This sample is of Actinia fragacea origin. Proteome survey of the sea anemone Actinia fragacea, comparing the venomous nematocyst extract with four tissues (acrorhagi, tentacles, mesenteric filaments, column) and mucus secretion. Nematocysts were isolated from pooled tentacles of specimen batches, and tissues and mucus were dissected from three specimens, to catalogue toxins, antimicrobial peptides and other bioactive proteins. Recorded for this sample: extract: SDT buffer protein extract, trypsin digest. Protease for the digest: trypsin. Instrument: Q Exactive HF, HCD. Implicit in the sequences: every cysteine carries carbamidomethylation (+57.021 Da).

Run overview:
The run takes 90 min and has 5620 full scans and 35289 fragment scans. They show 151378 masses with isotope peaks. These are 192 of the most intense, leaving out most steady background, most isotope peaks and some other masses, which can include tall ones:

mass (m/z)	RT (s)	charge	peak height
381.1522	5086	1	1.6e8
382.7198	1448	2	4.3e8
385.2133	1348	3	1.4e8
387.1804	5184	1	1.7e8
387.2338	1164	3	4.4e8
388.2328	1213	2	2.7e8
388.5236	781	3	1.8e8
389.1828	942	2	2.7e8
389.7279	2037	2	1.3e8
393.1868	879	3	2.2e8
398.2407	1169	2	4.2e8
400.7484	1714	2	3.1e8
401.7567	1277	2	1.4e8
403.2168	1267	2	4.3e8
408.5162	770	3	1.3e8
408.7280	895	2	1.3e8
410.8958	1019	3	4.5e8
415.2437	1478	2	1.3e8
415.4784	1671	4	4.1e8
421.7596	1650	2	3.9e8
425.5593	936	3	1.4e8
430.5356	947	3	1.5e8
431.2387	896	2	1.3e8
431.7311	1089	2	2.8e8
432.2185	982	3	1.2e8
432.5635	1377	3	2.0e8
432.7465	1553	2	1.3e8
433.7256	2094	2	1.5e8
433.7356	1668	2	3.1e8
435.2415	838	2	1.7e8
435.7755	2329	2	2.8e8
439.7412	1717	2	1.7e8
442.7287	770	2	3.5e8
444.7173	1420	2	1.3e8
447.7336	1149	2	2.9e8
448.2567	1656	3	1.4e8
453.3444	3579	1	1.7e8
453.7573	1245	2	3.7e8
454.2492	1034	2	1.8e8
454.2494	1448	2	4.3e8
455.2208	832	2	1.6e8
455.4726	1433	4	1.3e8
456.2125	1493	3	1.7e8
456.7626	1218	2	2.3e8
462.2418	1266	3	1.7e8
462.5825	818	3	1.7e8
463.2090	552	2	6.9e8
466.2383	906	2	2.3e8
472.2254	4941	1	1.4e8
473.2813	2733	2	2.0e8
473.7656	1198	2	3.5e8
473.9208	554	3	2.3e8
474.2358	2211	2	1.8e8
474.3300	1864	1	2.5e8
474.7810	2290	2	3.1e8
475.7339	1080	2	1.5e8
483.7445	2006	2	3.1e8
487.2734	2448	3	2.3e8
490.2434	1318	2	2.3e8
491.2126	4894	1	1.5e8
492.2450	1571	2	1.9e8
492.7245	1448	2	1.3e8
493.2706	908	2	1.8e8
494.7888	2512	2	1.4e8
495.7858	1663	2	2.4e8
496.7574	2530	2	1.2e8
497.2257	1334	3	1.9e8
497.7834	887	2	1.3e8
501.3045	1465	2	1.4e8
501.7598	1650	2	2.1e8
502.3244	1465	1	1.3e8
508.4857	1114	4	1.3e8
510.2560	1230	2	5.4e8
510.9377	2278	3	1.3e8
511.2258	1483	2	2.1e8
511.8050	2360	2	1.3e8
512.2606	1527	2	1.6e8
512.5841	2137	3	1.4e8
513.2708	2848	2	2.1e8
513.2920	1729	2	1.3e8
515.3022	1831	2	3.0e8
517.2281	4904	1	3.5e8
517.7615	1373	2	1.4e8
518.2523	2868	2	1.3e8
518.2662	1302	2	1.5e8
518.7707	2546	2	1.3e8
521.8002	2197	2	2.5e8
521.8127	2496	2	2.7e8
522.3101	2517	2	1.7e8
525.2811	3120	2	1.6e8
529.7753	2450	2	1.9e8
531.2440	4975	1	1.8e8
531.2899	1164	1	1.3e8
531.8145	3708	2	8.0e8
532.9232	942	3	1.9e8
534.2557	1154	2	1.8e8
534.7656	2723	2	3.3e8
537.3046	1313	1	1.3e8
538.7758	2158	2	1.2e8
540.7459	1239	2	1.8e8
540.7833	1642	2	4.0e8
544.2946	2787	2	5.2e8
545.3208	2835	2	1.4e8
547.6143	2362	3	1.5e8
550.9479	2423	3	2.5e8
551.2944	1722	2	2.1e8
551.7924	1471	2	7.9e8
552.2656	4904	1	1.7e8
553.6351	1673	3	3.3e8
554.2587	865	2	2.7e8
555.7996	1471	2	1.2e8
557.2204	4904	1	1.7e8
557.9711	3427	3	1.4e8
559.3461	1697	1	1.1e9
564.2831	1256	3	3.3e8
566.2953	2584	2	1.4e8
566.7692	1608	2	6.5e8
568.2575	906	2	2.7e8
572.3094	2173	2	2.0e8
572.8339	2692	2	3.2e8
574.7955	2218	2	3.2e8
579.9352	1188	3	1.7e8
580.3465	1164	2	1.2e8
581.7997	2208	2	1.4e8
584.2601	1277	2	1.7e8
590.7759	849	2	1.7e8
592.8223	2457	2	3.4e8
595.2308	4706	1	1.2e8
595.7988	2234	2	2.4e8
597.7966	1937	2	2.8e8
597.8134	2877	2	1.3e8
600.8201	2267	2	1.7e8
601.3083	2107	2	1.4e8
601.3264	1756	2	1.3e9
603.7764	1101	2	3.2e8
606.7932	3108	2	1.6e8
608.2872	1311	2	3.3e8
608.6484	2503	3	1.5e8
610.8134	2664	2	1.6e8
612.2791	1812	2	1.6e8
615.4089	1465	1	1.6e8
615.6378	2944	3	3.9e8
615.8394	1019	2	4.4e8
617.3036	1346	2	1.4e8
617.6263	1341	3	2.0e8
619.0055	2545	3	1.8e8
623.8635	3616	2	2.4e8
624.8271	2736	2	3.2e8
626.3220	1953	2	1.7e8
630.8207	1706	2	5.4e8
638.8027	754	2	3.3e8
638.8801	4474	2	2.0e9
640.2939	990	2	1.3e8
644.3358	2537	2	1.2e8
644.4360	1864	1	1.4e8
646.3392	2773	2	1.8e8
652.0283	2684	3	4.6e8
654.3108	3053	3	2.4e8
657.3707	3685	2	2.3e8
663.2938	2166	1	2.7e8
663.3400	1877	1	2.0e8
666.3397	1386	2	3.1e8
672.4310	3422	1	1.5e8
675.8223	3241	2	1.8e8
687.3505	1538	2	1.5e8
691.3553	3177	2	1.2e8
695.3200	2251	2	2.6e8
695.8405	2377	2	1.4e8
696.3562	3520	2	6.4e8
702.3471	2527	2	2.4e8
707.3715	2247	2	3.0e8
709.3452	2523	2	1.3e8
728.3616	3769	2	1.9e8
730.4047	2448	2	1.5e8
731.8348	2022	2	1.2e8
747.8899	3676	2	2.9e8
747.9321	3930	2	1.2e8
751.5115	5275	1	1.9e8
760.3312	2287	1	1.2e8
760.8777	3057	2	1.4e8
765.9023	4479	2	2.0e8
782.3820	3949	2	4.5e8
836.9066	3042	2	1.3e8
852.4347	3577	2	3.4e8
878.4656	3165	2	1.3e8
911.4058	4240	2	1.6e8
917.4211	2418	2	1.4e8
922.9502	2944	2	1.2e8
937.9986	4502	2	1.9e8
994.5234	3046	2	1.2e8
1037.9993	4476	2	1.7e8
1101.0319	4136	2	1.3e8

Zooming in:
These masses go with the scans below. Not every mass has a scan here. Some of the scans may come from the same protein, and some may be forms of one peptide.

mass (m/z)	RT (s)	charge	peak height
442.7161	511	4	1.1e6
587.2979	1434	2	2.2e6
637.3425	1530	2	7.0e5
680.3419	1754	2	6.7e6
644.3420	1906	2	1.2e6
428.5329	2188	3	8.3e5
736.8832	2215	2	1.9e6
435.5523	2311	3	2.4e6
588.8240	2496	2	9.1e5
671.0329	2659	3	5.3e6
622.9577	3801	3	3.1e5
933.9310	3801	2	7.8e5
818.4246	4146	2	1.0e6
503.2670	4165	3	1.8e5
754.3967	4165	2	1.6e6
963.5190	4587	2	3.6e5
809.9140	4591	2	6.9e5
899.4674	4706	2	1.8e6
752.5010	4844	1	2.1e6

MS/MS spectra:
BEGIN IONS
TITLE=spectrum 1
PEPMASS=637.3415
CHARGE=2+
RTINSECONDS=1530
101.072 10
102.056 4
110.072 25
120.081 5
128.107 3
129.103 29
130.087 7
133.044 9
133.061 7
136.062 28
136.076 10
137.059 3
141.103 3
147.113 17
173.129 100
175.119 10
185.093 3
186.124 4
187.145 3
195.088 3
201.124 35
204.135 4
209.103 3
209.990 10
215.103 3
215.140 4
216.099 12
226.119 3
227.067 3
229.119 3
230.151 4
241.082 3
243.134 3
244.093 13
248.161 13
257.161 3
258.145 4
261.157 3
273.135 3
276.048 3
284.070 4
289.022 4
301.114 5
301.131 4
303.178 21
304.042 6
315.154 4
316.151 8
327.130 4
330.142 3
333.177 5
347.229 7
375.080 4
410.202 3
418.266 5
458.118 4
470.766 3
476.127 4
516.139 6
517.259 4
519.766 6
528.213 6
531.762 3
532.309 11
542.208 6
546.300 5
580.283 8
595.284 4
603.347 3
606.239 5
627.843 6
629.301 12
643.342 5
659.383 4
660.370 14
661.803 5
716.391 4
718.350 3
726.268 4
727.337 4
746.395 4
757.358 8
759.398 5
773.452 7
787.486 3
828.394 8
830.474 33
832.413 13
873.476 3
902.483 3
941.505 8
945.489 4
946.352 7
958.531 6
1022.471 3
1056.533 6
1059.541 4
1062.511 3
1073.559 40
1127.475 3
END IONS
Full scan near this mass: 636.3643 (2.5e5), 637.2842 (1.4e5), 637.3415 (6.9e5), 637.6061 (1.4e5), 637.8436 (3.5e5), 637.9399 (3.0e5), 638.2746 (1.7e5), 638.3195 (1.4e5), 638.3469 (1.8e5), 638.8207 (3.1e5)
Identified fragments:
ion	m/z
y1 +K	147.113
y2 +T	248.161
y3 +V	347.229
y4 +A	418.266
y5 +N	532.309
y6 +Q	660.370
y7 +L	773.452
y8 +G	830.474
y9 +Q	958.531
y10 +D	1073.559
b2 +TV	201.124
b3 +D	316.151
y1-H2O	129.103
y1-NH3	130.087
y2-H2O	230.151
y6-NH3	643.342
y9-NH3	941.505
y9-H2O 2+	470.766
y10-NH3	1056.533
a2	173.129
int VD	215.103
int DQ-CO	216.099
int DQ	244.093
int DQG	301.114
Q immonium	101.072
Candidates: {"TVDQGLQNAVTK": "99%"}

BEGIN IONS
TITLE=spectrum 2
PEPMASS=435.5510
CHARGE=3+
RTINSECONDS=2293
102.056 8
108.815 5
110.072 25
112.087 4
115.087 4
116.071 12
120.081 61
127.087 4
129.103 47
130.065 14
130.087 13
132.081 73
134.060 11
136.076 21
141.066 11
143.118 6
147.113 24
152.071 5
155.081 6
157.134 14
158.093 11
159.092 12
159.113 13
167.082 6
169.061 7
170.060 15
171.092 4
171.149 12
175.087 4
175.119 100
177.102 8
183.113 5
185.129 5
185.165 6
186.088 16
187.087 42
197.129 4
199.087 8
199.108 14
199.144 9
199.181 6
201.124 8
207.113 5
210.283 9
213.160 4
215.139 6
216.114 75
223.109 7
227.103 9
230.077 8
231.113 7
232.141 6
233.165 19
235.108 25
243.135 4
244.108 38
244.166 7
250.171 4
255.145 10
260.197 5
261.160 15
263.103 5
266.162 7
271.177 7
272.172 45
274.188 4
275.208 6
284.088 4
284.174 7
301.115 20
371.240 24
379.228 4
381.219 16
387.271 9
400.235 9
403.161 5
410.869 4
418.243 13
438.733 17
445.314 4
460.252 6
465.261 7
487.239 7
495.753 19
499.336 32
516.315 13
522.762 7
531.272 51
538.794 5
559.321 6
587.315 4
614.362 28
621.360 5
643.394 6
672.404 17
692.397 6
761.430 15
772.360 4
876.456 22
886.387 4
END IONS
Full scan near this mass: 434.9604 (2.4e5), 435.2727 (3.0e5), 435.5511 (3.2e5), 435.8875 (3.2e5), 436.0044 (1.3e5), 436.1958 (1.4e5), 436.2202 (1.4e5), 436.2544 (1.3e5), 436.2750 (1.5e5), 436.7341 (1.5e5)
Identified fragments:
ion	m/z
y1 +R	175.119
y2 +P	272.172
y3 +V	371.240
y4 +K	499.336
y4 2+	250.171
y5 +D	614.362
y6 +F	761.430
y6 2+	381.219
y7 +D	876.456
y7 2+	438.733
y8 2+ +N	495.753
y9 2+ +A	531.272
b2 +GW	244.108
y1-NH3	158.093
y2-NH3	255.145
y8-NH3 2+	487.239
y9-NH3 2+	522.762
a2	216.114
int AN	186.088
int VP	197.129
int ND	230.077
int DF-CO	235.108
int DF	263.103
int AND	301.115
R-NH3 immonium	112.087
F immonium	120.081
W immonium	159.092
Candidates: {"GWANDFDKVPR": "99%"}

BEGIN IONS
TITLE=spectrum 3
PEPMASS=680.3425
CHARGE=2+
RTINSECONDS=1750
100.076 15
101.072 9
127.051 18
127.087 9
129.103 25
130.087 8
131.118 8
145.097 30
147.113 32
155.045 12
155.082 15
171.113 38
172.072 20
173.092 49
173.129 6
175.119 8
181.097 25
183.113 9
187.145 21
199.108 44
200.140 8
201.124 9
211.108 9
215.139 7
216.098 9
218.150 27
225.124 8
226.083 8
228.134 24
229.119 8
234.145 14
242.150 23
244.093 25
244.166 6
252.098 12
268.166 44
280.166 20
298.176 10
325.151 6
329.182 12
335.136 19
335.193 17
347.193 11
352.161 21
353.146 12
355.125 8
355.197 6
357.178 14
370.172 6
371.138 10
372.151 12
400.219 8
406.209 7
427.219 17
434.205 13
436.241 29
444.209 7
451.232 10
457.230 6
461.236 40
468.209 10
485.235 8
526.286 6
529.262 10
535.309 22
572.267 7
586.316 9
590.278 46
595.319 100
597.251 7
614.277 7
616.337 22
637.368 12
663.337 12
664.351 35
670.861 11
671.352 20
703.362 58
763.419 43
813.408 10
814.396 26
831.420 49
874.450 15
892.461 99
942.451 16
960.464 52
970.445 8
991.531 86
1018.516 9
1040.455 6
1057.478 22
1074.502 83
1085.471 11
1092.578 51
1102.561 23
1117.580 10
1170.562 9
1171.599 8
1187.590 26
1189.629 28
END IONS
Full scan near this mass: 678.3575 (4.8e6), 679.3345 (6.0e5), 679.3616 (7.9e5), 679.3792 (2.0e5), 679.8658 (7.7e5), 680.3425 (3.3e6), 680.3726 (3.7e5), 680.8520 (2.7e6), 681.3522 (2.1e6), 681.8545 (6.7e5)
Identified fragments:
ion	m/z
y1 +K	147.113
y2 +A	218.150
y3 +E	347.193
y4 +N	461.236
y5 +E	590.278
y6 +L	703.362
y7 +Q	831.420
y8 +E	960.464
y9 +N	1074.502
y10 +L	1187.590
b2 +AT	173.092
b4 +LN	400.219
b5 +E	529.262
y1-H2O	129.103
y1-NH3	130.087
y2-H2O	200.140
y2-NH3	201.124
y3-H2O	329.182
y4-NH3	444.209
y5-H2O	572.267
y7-H2O	813.408
y7-NH3	814.396
y8-H2O	942.451
y9-NH3	1057.478
y10-NH3	1170.562
b2-H2O	155.082
b3-H2O	268.166
a2	145.097
int LNE	357.178
int NEQ	372.151
int LNEQ	485.235
Q immonium	101.072
Candidates: {"ATLNEQLENEAK": "99%"}

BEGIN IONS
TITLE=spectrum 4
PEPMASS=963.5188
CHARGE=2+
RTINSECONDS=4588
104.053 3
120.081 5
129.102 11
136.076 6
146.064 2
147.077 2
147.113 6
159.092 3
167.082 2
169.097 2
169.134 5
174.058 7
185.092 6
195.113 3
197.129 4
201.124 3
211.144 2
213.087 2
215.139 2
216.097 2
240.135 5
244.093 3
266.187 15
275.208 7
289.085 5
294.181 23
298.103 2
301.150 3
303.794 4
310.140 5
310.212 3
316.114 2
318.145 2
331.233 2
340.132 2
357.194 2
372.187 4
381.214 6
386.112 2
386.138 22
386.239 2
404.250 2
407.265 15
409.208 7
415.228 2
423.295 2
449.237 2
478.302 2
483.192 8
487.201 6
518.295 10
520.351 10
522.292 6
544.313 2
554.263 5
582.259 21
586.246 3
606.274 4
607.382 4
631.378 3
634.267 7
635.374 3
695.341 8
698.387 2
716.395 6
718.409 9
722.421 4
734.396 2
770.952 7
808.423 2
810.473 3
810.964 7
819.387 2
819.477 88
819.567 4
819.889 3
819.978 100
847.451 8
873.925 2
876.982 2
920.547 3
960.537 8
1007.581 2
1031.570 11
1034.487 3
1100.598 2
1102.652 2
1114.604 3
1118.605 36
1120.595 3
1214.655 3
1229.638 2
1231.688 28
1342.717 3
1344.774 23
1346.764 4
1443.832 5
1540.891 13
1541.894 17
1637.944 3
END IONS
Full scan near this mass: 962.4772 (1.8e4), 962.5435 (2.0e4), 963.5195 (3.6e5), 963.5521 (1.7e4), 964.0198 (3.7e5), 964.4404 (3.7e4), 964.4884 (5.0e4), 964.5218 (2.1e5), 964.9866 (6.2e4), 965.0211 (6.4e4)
Identified fragments:
ion	m/z
y1 +K	147.113
y2 +K	275.208
y3 +E	404.250
y4 +N	518.295
y5 +I	631.378
y6 +S	718.409
y7 +E	847.451
y8 +L	960.537
y9 +A	1031.570
y10 +S	1118.605
y11 +L	1231.688
y12 +L	1344.774
y13 +V	1443.832
y13 2+	722.421
y14 +P	1540.891
y14 2+	770.952
y15 +P	1637.944
y15 2+	819.477
y16 2+ +D	876.982
b1 +[Acetyl]-M	174.058
b2 +D	289.085
b3 +P	386.138
b4 +P	483.192
b5 +V	582.259
b6 +L	695.341
b7 +L	808.423
y1-H2O	129.102
y3-H2O	386.239
y10-H2O	1100.598
y11-NH3	1214.655
y15-H2O 2+	810.473
y15-NH3 2+	810.964
a1	146.064
a5	554.263
int PV-CO	169.134
int DP-CO	185.092
int PP	195.113
int PV	197.129
int LS	201.124
int DP	213.087
int NE-CO	216.097
int NE	244.093
int PPV	294.181
int DPP	310.140
int PVL	310.212
int NEK	372.187
int PPVL	407.265
int DPPV	409.208
int PVLL	423.295
int PPVLL	520.351
int PPVLLS	607.382
M immonium	104.053
y15 2+ iso1	819.978
y14 iso1	1541.894
Candidates: {"[Acetyl]-MDPPVLLSALESINEKK": "99%"}

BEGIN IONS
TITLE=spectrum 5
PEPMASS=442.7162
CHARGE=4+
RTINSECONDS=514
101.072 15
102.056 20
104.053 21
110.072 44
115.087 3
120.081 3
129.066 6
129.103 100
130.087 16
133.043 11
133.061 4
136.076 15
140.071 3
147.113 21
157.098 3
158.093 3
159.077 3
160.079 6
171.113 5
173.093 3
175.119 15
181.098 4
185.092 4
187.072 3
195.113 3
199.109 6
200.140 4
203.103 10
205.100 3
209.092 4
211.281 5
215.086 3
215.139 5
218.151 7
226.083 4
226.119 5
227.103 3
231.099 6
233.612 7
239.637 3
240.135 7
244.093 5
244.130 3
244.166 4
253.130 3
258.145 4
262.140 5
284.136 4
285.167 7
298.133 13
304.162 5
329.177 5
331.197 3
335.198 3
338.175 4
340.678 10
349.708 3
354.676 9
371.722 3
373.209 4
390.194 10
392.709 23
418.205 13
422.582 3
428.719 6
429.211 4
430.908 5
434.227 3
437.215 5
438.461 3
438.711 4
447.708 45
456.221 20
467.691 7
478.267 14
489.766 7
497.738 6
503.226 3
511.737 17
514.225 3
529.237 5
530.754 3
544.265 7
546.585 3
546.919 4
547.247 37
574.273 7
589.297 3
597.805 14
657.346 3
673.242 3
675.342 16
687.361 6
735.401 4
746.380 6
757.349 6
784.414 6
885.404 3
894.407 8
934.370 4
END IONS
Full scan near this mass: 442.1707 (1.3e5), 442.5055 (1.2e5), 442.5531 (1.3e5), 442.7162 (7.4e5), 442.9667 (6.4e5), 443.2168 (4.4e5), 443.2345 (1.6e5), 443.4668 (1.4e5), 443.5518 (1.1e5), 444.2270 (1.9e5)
Identified fragments:
ion	m/z
y1 +R	175.119
y2 +E	304.162
y3 +N	418.205
y4 +E	547.247
y5 +K	675.342
y5 2+	338.175
y6 +A	746.380
y9 2+ +ADQ	530.754
y14 3+	544.265
b4 2+	233.612
b5 2+ +E	298.133
b6 2+ +I	354.676
b7 2+ +A	390.194
b8 +D	894.407
b8 2+	447.708
b9 2+ +Q	511.737
y1-NH3	158.093
y4-H2O	529.237
y7-H2O 2+	428.719
y7-NH3 2+	429.211
b9-NH3 2+	503.226
prec-NH3 4+	438.461
Q immonium	101.072
E immonium	102.056
H immonium	110.072
prec-NH3 4+ iso1	438.711
Candidates: {"HGRDEIADQAKENER": "99%"}

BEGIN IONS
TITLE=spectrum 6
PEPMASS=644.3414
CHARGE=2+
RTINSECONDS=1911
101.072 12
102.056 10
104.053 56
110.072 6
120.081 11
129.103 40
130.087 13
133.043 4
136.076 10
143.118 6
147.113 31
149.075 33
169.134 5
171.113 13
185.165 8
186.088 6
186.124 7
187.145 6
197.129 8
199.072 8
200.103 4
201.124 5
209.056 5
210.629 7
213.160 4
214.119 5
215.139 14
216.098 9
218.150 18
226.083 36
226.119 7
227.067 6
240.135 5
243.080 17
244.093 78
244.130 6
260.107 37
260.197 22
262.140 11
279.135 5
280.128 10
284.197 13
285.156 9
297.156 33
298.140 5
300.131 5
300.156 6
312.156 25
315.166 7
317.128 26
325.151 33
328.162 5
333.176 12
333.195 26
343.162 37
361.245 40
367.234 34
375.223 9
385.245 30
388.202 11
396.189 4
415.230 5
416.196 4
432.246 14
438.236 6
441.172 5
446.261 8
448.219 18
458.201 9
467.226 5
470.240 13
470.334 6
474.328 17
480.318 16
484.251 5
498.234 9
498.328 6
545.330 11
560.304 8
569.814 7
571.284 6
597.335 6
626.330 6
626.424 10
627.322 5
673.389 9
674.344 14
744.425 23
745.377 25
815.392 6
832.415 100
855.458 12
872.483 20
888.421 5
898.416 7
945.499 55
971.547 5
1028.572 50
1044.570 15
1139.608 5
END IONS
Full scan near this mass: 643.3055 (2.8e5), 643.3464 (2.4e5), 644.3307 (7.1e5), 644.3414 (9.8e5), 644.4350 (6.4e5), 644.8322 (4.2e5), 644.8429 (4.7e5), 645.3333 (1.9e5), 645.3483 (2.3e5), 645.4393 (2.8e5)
Identified fragments:
ion	m/z
y1 +K	147.113
y2 +A	218.150
y3 +D	333.176
y4 +V	432.246
y5 +L	545.330
y6 +Q	673.389
y7 +A	744.425
y8 +Q	872.483
y9 +V	971.547
y10 +G	1028.572
b2 +MQ	260.107
b3 +G	317.128
b4 +V	416.196
y1-H2O	129.103
y1-NH3	130.087
y2-NH3	201.124
y3-H2O	315.166
y8-NH3	855.458
y11-NH3	1139.608
y11-H2O 2+	569.814
b2-NH3	243.080
a4	388.202
int QGV	285.156
int QAQ	328.162
Q immonium	101.072
M immonium	104.053
Candidates: {"MQGVQAQLVDAK": "99%"}

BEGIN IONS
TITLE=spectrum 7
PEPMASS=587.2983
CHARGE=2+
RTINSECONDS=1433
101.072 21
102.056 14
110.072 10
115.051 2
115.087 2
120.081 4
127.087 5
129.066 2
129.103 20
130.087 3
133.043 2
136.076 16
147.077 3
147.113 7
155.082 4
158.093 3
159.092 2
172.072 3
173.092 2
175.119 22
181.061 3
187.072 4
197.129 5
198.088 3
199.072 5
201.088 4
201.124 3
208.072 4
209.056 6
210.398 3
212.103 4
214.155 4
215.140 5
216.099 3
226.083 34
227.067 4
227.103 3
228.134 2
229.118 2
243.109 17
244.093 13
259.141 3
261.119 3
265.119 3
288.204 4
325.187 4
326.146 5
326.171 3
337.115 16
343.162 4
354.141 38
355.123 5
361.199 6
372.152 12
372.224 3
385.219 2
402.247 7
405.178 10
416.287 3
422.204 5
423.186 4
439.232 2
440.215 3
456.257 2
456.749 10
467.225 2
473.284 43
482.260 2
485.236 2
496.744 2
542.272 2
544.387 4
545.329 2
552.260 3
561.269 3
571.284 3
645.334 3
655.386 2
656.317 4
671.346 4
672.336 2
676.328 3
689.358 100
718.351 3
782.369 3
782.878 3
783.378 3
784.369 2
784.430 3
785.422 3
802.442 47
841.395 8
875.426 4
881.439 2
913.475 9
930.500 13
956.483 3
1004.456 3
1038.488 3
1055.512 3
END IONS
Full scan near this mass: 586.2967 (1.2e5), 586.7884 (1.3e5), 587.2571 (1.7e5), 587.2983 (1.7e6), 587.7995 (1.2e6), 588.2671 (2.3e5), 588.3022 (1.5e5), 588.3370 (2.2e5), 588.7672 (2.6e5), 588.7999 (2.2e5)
Identified fragments:
ion	m/z
y1 +R	175.119
y2 +I	288.204
y3 +N	402.247
y4 +A	473.284
y6 +TD	689.358
y7 +L	802.442
y8 +Q	930.500
b2 +EN	244.093
b3 +Q	372.152
b4 +L	485.236
y1-NH3	158.093
y3-NH3	385.219
y4-NH3	456.257
y5-NH3	571.284
y6-H2O	671.346
y6-NH3	672.336
y7-H2O	784.430
y7-NH3	785.422
y8-NH3	913.475
y8-H2O 2+	456.749
b2-H2O	226.083
b2-NH3	227.067
b3-H2O	354.141
b3-NH3	355.123
b4-H2O	467.225
a1	102.056
a2	216.099
int DA	187.072
int LT-H2O	197.129
int LT	215.140
int NI	228.134
int NQ	243.109
Q immonium	101.072
Candidates: {"ENQLTDANIR": "99%"}

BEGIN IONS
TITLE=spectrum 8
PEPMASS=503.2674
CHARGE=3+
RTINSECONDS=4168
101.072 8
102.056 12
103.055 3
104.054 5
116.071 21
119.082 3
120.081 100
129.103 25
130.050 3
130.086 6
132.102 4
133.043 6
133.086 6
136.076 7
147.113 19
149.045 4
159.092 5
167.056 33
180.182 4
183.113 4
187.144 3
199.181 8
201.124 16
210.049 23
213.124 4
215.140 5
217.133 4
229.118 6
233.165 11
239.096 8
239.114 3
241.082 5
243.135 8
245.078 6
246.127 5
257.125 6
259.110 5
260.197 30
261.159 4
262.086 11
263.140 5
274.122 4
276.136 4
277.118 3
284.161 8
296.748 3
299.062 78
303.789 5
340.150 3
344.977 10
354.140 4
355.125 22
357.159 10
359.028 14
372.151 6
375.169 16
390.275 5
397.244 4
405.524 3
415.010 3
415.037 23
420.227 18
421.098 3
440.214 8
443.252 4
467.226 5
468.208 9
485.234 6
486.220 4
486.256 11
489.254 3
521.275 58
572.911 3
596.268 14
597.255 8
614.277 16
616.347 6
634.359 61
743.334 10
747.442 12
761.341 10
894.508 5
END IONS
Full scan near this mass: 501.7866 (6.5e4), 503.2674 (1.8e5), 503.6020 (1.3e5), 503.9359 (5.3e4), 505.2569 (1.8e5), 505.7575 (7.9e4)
Identified fragments:
ion	m/z
y1 +K	147.113
y2 +I	260.197
y3 +C	420.227
y4 +T	521.275
y5 +I	634.359
y6 +L	747.442
y7 +F	894.508
b2 +QQ	257.125
b3 +D	372.151
b4 +L	485.234
b5 +E	614.277
b6 +F	761.341
y1-H2O	129.103
y1-NH3	130.086
y5-H2O	616.347
b2-H2O	239.114
b3-H2O	354.140
b3-NH3	355.125
b4-H2O	467.226
b4-NH3	468.208
b5-H2O	596.268
b5-NH3	597.255
b6-H2O	743.334
a1	101.072
int IT-CO	187.144
int DL-CO	201.124
int IT	215.140
int DL	229.118
int FL-CO	233.165
int LE	243.135
int CI-CO	246.127
int EF-H2O	259.110
int FL	261.159
int TC	262.086
int CI	274.122
int EF	277.118
int ITC-H2O	357.159
int ITC	375.169
int QDLE	486.220
E immonium	102.056
F immonium	120.081
C(cam) immonium	133.043
Candidates: {"QQDLEFLITCIK": "99%"}

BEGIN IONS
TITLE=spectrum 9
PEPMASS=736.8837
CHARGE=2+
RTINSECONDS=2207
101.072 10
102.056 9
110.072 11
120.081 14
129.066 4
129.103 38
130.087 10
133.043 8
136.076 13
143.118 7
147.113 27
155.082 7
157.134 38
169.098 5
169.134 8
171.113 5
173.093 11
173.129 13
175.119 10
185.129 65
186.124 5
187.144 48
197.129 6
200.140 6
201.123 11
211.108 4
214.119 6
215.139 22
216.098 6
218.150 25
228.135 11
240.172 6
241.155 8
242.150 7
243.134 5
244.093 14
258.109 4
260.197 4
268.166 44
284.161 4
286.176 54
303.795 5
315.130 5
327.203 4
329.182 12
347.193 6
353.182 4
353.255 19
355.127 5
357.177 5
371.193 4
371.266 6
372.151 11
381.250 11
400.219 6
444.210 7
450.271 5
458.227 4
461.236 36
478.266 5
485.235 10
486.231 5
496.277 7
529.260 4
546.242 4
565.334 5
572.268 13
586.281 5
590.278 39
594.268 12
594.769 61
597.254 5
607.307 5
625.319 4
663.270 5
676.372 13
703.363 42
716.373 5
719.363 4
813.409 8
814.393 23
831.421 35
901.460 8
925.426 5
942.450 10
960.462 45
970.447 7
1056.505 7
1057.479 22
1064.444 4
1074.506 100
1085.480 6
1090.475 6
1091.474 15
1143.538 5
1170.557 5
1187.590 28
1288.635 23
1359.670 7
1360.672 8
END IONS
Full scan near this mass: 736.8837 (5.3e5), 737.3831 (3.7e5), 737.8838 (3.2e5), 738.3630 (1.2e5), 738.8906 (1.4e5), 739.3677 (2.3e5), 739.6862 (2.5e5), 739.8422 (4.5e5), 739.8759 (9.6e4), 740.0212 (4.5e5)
Compared with scan 3, this peptide measures about 113.08 Da heavier. The peaks in common include scan 3's y3, y4, y5, y6, y7, y8, y9 and y10. Moved by the same mass: scan 3's b2 to 286.176 (b3 here).
Identified fragments:
ion	m/z
y1 +K	147.113
y2 +A	218.150
y3 +E	347.193
y4 +N	461.236
y5 +E	590.278
y6 +L	703.363
y7 +Q	831.421
y8 +E	960.462
y9 +N	1074.506
y10 +L	1187.590
y11 +T	1288.635
y12 +A	1359.670
b2 +LA	185.129
b3 +T	286.176
y1-H2O	129.103
y1-NH3	130.087
y2-H2O	200.140
y2-NH3	201.123
y3-H2O	329.182
y4-NH3	444.210
y5-H2O	572.268
y7-H2O	813.409
y7-NH3	814.393
y8-H2O	942.450
y9-H2O	1056.505
y9-NH3	1057.479
y10-NH3	1170.557
b3-H2O	268.166
b4-H2O	381.250
b5-NH3	496.277
b6-NH3	625.319
a2	157.134
int AT-H2O	155.082
int AT	173.093
int TL-CO	187.144
int TL-H2O	197.129
int TL	215.139
int NE-CO	216.098
int LN	228.135
int QL	242.150
int LE	243.134
int NE	244.093
int EQ	258.109
int NEA	315.130
int EQL-H2O	353.182
int LNE	357.177
int EQL	371.193
int NEQ	372.151
int ATLN	400.219
int TLNE	458.227
int LNEQ	485.235
Q immonium	101.072
E immonium	102.056
y12 iso1	1360.672
Candidates: {"LATLNEQLENEAK": "99%"}

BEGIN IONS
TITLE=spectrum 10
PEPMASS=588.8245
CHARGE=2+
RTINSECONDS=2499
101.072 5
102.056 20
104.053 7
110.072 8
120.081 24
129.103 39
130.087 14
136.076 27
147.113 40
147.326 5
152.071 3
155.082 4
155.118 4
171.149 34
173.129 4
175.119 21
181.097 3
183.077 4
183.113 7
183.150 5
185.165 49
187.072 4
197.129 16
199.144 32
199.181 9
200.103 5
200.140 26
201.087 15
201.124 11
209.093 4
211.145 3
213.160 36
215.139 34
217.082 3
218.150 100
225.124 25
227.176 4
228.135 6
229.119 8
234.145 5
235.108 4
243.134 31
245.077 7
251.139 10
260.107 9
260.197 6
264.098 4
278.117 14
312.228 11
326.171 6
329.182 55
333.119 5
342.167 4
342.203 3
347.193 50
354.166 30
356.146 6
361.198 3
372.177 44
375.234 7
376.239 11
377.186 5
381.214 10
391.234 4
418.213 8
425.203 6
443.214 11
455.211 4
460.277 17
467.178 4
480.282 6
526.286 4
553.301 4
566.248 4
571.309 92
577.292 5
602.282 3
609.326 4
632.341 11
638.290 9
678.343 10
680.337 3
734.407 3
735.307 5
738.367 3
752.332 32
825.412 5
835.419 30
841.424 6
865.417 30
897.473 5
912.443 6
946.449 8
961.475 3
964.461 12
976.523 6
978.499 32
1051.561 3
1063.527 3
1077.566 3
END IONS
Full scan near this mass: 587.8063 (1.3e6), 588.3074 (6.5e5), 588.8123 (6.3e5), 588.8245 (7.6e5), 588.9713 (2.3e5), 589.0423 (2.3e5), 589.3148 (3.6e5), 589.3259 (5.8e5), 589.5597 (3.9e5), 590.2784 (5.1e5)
Identified fragments:
ion	m/z
y1 +R	175.119
y5	638.290
y6 +N	752.332
y7 +L	865.417
y8 +I	978.499
y9 +V	1077.566
b2 +VV	199.144
b3 +I	312.228
y6-NH3	735.307
y8-NH3	961.475
a2	171.149
F immonium	120.081
Candidates: {"VVILNSNFDR": "99%"}

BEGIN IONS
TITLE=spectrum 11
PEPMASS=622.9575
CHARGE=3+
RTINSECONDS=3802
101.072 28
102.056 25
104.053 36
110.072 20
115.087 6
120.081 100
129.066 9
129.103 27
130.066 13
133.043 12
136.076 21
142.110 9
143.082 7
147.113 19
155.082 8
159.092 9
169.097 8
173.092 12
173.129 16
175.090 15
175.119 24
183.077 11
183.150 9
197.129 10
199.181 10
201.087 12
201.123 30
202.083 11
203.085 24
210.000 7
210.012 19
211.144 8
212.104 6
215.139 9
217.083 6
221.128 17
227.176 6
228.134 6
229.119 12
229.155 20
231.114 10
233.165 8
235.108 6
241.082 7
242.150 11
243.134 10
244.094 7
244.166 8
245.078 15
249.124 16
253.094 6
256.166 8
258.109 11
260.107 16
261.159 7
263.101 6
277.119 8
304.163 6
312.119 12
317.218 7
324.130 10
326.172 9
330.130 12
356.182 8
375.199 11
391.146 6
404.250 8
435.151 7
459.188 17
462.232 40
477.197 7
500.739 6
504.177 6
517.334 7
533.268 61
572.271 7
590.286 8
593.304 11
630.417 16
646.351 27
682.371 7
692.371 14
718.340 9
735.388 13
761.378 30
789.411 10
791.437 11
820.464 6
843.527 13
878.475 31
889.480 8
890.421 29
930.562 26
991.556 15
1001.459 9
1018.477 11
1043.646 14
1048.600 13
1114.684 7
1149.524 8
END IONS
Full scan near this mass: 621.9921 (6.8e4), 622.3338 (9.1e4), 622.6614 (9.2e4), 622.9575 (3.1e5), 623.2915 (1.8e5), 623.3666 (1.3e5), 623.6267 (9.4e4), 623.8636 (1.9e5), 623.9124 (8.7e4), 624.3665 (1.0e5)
Identified fragments:
ion	m/z
y1 +R	175.119
y2 +E	304.163
y3 +A	375.199
y4 +S	462.232
y5 +A	533.268
y6 +L	646.351
y7 +D	761.378
y8 +E	890.421
y9 +Q	1018.477
y10 +M	1149.524
b2 +EA	201.087
b3 +E	330.130
b4 +F	477.197
b5 +L	590.286
b6 +Q	718.340
y9-NH3	1001.459
y9-H2O 2+	500.739
b2-H2O	183.077
b3-H2O	312.119
b4-H2O	459.188
b5-H2O	572.271
a1	102.056
a2	173.092
int MQED	504.177
Q immonium	101.072
M immonium	104.053
F immonium	120.081
Candidates: {"EAEFLQMQEDLASAER": "99%"}

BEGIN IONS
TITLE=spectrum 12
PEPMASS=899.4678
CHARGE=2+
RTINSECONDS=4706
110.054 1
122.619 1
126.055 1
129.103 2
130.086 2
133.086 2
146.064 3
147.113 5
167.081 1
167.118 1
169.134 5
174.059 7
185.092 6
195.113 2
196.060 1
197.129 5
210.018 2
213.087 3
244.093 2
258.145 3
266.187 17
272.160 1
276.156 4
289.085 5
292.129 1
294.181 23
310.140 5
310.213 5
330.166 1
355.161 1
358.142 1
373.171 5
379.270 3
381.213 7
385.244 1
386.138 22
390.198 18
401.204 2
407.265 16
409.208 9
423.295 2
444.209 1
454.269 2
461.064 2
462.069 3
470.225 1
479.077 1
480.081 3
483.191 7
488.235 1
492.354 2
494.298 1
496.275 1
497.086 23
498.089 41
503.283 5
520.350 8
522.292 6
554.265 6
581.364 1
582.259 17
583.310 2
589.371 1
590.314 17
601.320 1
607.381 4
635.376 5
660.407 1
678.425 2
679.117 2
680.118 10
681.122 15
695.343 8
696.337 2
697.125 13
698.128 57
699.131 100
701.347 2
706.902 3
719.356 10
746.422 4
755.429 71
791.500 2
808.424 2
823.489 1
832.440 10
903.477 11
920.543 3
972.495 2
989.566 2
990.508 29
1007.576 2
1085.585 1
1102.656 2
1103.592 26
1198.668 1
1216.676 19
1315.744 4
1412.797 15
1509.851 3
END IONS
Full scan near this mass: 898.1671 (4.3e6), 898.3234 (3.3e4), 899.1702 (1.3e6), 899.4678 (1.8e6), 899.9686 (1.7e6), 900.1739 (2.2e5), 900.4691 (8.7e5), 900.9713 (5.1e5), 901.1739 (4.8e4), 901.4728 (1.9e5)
Against scan 4, the neutral mass is about 128.10 Da lighter. Shared peaks include that scan's b1, b2, b3, b4, b5, b6, b7 and y1. Shifted by that mass: that scan's y3 to 276.156 (y2 here), y4 to 390.198 (y3 here), y5 to 503.283 (y4 here), y6 to 590.314 (y5 here), y7 to 719.356 (y6 here).
Identified fragments:
ion	m/z
y1 +K	147.113
y2 +E	276.156
y3 +N	390.198
y4 +I	503.283
y5 +S	590.314
y6 +E	719.356
y7 +L	832.440
y8 +A	903.477
y9 +S	990.508
y10 +L	1103.592
y11 +L	1216.676
y12 +V	1315.744
y13 +P	1412.797
y13 2+	706.902
y14 +P	1509.851
y14 2+	755.429
b1 +[Acetyl]-M	174.059
b2 +D	289.085
b3 +P	386.138
b4 +P	483.191
b5 +V	582.259
b6 +L	695.343
b7 +L	808.424
y1-H2O	129.103
y1-NH3	130.086
y2-H2O	258.145
y3-NH3	373.171
y6-H2O	701.347
y9-H2O	972.495
y10-H2O	1085.585
y11-H2O	1198.668
y14-H2O 2+	746.422
a1	146.064
a3	358.142
a5	554.265
int PP-CO	167.118
int PV-CO	169.134
int DP-CO	185.092
int PP	195.113
int PV	197.129
int DP	213.087
int NE	244.093
int LSA	272.160
int PPV	294.181
int DPP	310.140
int PVL	310.213
int LES	330.166
int LLSA	385.244
int SALE	401.204
int PPVL	407.265
int DPPV	409.208
int PVLL	423.295
int ESIN	444.209
int PPVLL	520.350
int PVLLSA	581.364
int PPVLLS	607.381
Candidates: {"[Acetyl]-MDPPVLLSALESINEK": "99%"}

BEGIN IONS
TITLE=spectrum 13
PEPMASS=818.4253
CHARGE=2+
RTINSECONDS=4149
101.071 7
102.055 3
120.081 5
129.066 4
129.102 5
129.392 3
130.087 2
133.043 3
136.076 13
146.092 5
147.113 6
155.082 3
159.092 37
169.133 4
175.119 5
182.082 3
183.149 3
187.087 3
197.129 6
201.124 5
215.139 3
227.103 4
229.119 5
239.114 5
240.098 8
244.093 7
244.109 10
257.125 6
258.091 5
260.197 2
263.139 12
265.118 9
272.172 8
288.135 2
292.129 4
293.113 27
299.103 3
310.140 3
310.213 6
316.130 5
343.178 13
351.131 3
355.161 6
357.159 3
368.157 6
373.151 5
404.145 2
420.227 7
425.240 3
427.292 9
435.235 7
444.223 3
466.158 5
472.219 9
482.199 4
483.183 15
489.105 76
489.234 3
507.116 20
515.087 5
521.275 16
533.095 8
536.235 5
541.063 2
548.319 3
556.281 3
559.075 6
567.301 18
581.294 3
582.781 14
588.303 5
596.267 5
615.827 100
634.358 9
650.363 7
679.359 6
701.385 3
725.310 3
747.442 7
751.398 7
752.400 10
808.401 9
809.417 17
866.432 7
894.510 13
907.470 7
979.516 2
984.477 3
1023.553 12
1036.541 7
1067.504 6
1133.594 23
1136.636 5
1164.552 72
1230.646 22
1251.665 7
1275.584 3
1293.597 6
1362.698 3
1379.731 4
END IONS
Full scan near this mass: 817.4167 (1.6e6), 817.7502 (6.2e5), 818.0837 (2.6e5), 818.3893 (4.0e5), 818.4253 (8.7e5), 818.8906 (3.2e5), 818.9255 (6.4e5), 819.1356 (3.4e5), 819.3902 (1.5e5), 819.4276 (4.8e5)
Relative to scan 8, this peptide measures about 128.06 Da heavier. Recurring here: scan 8's b2, y1, y2, y3, y4, y5, y6 and y7.
Identified fragments:
ion	m/z
y1 +K	147.113
y2 +I	260.197
y3 +C	420.227
y4 +T	521.275
y5 +I	634.358
y6 +L	747.442
y7 +F	894.510
y8 +E	1023.553
y9 +L	1136.636
y10 +D	1251.665
y11 +Q	1379.731
b2 +QQ	257.125
y1-H2O	129.102
y1-NH3	130.087
y11-NH3	1362.698
b2-H2O	239.114
b2-NH3	240.098
b3-NH3	368.157
b4-H2O	482.199
b4-NH3	483.183
b5-NH3	596.267
b6-NH3	725.310
b8-H2O	984.477
a1	101.071
prec-H2O 2+	809.417
E immonium	102.055
F immonium	120.081
C(cam) immonium	133.043
Candidates: {"QQQDLEFLITCIK": "99%"}

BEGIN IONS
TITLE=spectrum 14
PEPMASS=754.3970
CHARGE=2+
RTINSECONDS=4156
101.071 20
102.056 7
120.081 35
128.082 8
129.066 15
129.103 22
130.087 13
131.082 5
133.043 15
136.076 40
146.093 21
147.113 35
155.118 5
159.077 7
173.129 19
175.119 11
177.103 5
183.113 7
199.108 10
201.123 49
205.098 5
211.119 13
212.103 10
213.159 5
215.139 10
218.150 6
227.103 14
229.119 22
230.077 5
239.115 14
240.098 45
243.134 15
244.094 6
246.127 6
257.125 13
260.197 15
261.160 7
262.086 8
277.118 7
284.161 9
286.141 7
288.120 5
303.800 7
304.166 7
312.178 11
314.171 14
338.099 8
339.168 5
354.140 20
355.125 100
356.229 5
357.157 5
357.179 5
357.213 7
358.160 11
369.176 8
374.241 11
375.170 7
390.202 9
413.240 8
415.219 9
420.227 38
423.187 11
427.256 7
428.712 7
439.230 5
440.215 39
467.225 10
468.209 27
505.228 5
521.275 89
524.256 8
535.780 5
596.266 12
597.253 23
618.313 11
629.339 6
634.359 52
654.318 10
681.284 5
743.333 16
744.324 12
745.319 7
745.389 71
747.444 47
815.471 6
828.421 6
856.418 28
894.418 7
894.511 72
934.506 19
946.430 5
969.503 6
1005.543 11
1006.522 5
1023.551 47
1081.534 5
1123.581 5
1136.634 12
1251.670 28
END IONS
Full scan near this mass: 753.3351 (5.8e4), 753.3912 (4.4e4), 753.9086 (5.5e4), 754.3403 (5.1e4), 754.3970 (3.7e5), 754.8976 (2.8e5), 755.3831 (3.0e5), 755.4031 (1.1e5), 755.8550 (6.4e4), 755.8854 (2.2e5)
The same neutral mass as scan 8, at another charge and at about the same time. Recurring here: scan 8's b2, y1, y2, y3, y4, y5, y6 and y7.
Identified fragments:
ion	m/z
y1 +K	147.113
y2 +I	260.197
y3 +C	420.227
y4 +T	521.275
y5 +I	634.359
y6 +L	747.444
y7 +F	894.511
y8 +E	1023.551
y9 +L	1136.634
y10 +D	1251.670
b2 +QQ	257.125
y1-H2O	129.103
y1-NH3	130.087
y8-H2O	1005.543
y8-NH3	1006.522
b2-H2O	239.115
b2-NH3	240.098
b3-H2O	354.140
b3-NH3	355.125
b4-H2O	467.225
b4-NH3	468.209
b5-H2O	596.266
b5-NH3	597.253
b6-H2O	743.333
b6-NH3	744.324
b7-H2O	856.418
b8-H2O	969.503
a1	101.071
prec-H2O 2+	745.389
int DL-CO	201.123
int IT	215.139
int DL	229.119
int LE	243.134
int QD	244.094
int FL	261.160
int TC	262.086
int EF	277.118
int ITC-H2O	357.157
int QDL	357.179
int DLE	358.160
int FLI	374.241
int ITC	375.170
int LEF	390.202
int DLEF	505.228
E immonium	102.056
F immonium	120.081
C(cam) immonium	133.043
Candidates: {"QQDLEFLITCIK": "99%"}

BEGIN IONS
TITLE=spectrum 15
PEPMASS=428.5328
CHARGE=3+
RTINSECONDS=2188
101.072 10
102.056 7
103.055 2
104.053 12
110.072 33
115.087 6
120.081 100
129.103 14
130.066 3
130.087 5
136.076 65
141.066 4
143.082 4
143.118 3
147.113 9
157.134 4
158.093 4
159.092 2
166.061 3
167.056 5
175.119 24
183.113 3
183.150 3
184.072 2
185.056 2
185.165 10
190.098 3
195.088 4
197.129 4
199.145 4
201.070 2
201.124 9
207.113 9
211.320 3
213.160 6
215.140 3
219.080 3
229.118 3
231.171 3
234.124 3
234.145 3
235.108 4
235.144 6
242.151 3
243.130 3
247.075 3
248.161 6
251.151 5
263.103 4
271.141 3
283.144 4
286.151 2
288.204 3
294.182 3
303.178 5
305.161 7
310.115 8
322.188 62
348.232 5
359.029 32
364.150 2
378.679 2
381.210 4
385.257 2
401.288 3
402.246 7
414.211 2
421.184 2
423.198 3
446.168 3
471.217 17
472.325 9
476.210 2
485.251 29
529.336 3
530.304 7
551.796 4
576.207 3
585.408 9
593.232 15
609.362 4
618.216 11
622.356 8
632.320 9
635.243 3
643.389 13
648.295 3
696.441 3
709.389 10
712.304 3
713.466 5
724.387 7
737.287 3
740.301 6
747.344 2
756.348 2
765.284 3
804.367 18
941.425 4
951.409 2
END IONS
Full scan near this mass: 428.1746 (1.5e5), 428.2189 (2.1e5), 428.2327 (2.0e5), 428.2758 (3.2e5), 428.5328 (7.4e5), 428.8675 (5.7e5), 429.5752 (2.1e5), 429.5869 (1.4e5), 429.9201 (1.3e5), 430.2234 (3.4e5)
Identified fragments:
ion	m/z
y1 +R	175.119
y2 +F	322.188
y3 +Y	485.251
y3 2+	243.130
y4 +F	632.320
y5 +D	747.344
y6 +G	804.367
y7 +H	941.425
y7 2+	471.217
y1-NH3	158.093
y2-NH3	305.161
b6-NH3	635.243
int HG	195.088
int DI-CO	201.124
int DI	229.118
int DF-CO	235.108
int IH	251.151
int DF	263.103
int HGD	310.115
int DIHG	423.198
H immonium	110.072
F immonium	120.081
Y immonium	136.076
Candidates: {"NDIHGDFYFR": "99%"}

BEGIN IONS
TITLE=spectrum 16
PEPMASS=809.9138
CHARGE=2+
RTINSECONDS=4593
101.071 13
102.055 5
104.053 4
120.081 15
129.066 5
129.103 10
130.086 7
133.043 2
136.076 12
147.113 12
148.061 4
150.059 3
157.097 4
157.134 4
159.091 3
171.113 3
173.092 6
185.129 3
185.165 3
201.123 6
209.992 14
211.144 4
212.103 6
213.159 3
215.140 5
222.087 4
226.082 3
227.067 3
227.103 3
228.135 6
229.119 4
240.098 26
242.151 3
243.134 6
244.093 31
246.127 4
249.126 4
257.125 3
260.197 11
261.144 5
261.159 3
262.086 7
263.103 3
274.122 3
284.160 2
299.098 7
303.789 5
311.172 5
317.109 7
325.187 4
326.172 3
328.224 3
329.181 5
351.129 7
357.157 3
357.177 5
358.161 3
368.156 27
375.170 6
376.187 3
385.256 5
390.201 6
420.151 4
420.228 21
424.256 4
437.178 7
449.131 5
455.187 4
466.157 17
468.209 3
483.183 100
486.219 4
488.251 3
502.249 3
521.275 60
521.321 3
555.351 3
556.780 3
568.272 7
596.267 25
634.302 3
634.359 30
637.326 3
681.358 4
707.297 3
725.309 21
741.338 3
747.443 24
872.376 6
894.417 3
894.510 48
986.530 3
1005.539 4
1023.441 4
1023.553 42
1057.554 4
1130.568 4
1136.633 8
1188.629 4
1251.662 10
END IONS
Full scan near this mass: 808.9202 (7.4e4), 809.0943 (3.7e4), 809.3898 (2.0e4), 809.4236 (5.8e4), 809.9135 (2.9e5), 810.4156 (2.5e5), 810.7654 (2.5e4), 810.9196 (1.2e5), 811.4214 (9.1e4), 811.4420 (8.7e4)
Relative to scan 13, the neutral mass is about 17.02 Da lighter. Shared peaks include that scan's y3, y4, y5, y6, y7, y8, y9 and y10. Moved by the same mass: that scan's b2 to 240.098.
Identified fragments:
ion	m/z
y1 +K	147.113
y2 +I	260.197
y3 +C	420.228
y4 +T	521.275
y5 +I	634.359
y6 +L	747.443
y7 +F	894.510
y8 +E	1023.553
y9 +L	1136.633
y10 +D	1251.662
b2 +[Gln->pyro-Glu]-QQ	240.098
b3 +Q	368.156
b4 +D	483.183
b5 +L	596.267
b6 +E	725.309
b7 +F	872.376
y1-H2O	129.103
y1-NH3	130.086
y8-H2O	1005.539
y11-H2O 2+	681.358
b2-H2O	222.087
b3-NH3	351.129
b4-NH3	466.157
b6-H2O	707.297
a2	212.103
a4	455.187
a5	568.272
int DL-CO	201.123
int IT	215.140
int DL	229.119
int LE	243.134
int QD	244.093
int CI-CO	246.127
int QQ	257.125
int FL	261.159
int TC	262.086
int CI	274.122
int LIT	328.224
int ITC-H2O	357.157
int QDL	357.177
int DLE	358.161
int ITC	375.170
int LEF	390.201
int QDLE	486.219
int LITC	488.251
Q immonium	101.071
E immonium	102.055
F immonium	120.081
C(cam) immonium	133.043
Candidates: {"[Gln->pyro-Glu]-QQQDLEFLITCIK": "99%"}

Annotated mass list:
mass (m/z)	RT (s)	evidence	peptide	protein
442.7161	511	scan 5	HGRDEIADQAKENER	Myosin-10-like (A0A6P8J216)
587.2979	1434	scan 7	ENQLTDANIR	Myosin-10-like (A0A6P8J216)
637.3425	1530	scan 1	TVDQGLQNAVTK	Uncharacterized protein LOC116298950 isoform X1 (A0A6P8I809)
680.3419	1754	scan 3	ATLNEQLENEAK	Myosin-10-like (A0A6P8J216)
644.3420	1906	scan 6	MQGVQAQLVDAK	Myosin-10-like (A0A6P8J216)
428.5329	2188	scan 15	NDIHGDFYFR	Uncharacterized protein LOC116297536 (A0A6P8I1H7)
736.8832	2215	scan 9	LATLNEQLENEAK	Myosin-10-like (A0A6P8J216)
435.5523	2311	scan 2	GWANDFDKVPR	Uncharacterized protein LOC116297536 (A0A6P8I1H7)
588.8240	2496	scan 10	VVILNSNFDR	Uncharacterized protein LOC116298950 isoform X1 (A0A6P8I809)
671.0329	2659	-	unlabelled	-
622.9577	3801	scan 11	EAEFLQMQEDLASAER	Myosin-10-like (A0A6P8J216)
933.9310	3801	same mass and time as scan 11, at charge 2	EAEFLQMQEDLASAER	Myosin-10-like (A0A6P8J216)
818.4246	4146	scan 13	QQQDLEFLITCIK	Uncharacterized protein LOC116297536 (A0A6P8I1H7)
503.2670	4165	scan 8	QQDLEFLITCIK	Uncharacterized protein LOC116297536 (A0A6P8I1H7)
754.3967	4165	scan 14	QQDLEFLITCIK	Uncharacterized protein LOC116297536 (A0A6P8I1H7)
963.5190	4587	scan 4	[Acetyl]-MDPPVLLSALESINEKK	Uncharacterized protein LOC116297536 (A0A6P8I1H7)
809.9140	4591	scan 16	[Gln->pyro-Glu]-QQQDLEFLITCIK	Uncharacterized protein LOC116297536 (A0A6P8I1H7)
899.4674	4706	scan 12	[Acetyl]-MDPPVLLSALESINEK	Uncharacterized protein LOC116297536 (A0A6P8I1H7)
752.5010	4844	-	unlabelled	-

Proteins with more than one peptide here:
- Scans 1 and 10: 2 peptides of Uncharacterized protein LOC116298950 isoform X1 (LOC116298950, A0A6P8I809, Actinia tenebrosa). These scans cover residues 56-67 and 192-201 of its 1268 residues.
- Scans 2, 4, 8, 12, 13, 14, 15 and 16: 6 peptides of Uncharacterized protein LOC116297536 (LOC116297536, A0A6P8I1H7, Actinia tenebrosa). These scans cover residues 1-17, 47-70 and 93-102 of its 167 residues.
- Scans 3, 5, 6, 7, 9 and 11: 6 peptides of Myosin-10-like (LOC116307794, A0A6P8J216, Actinia tenebrosa). These scans cover residues 1246-1255, 1354-1365, 1654-1668, 1674-1689 and 1811-1823 of its 1961 residues.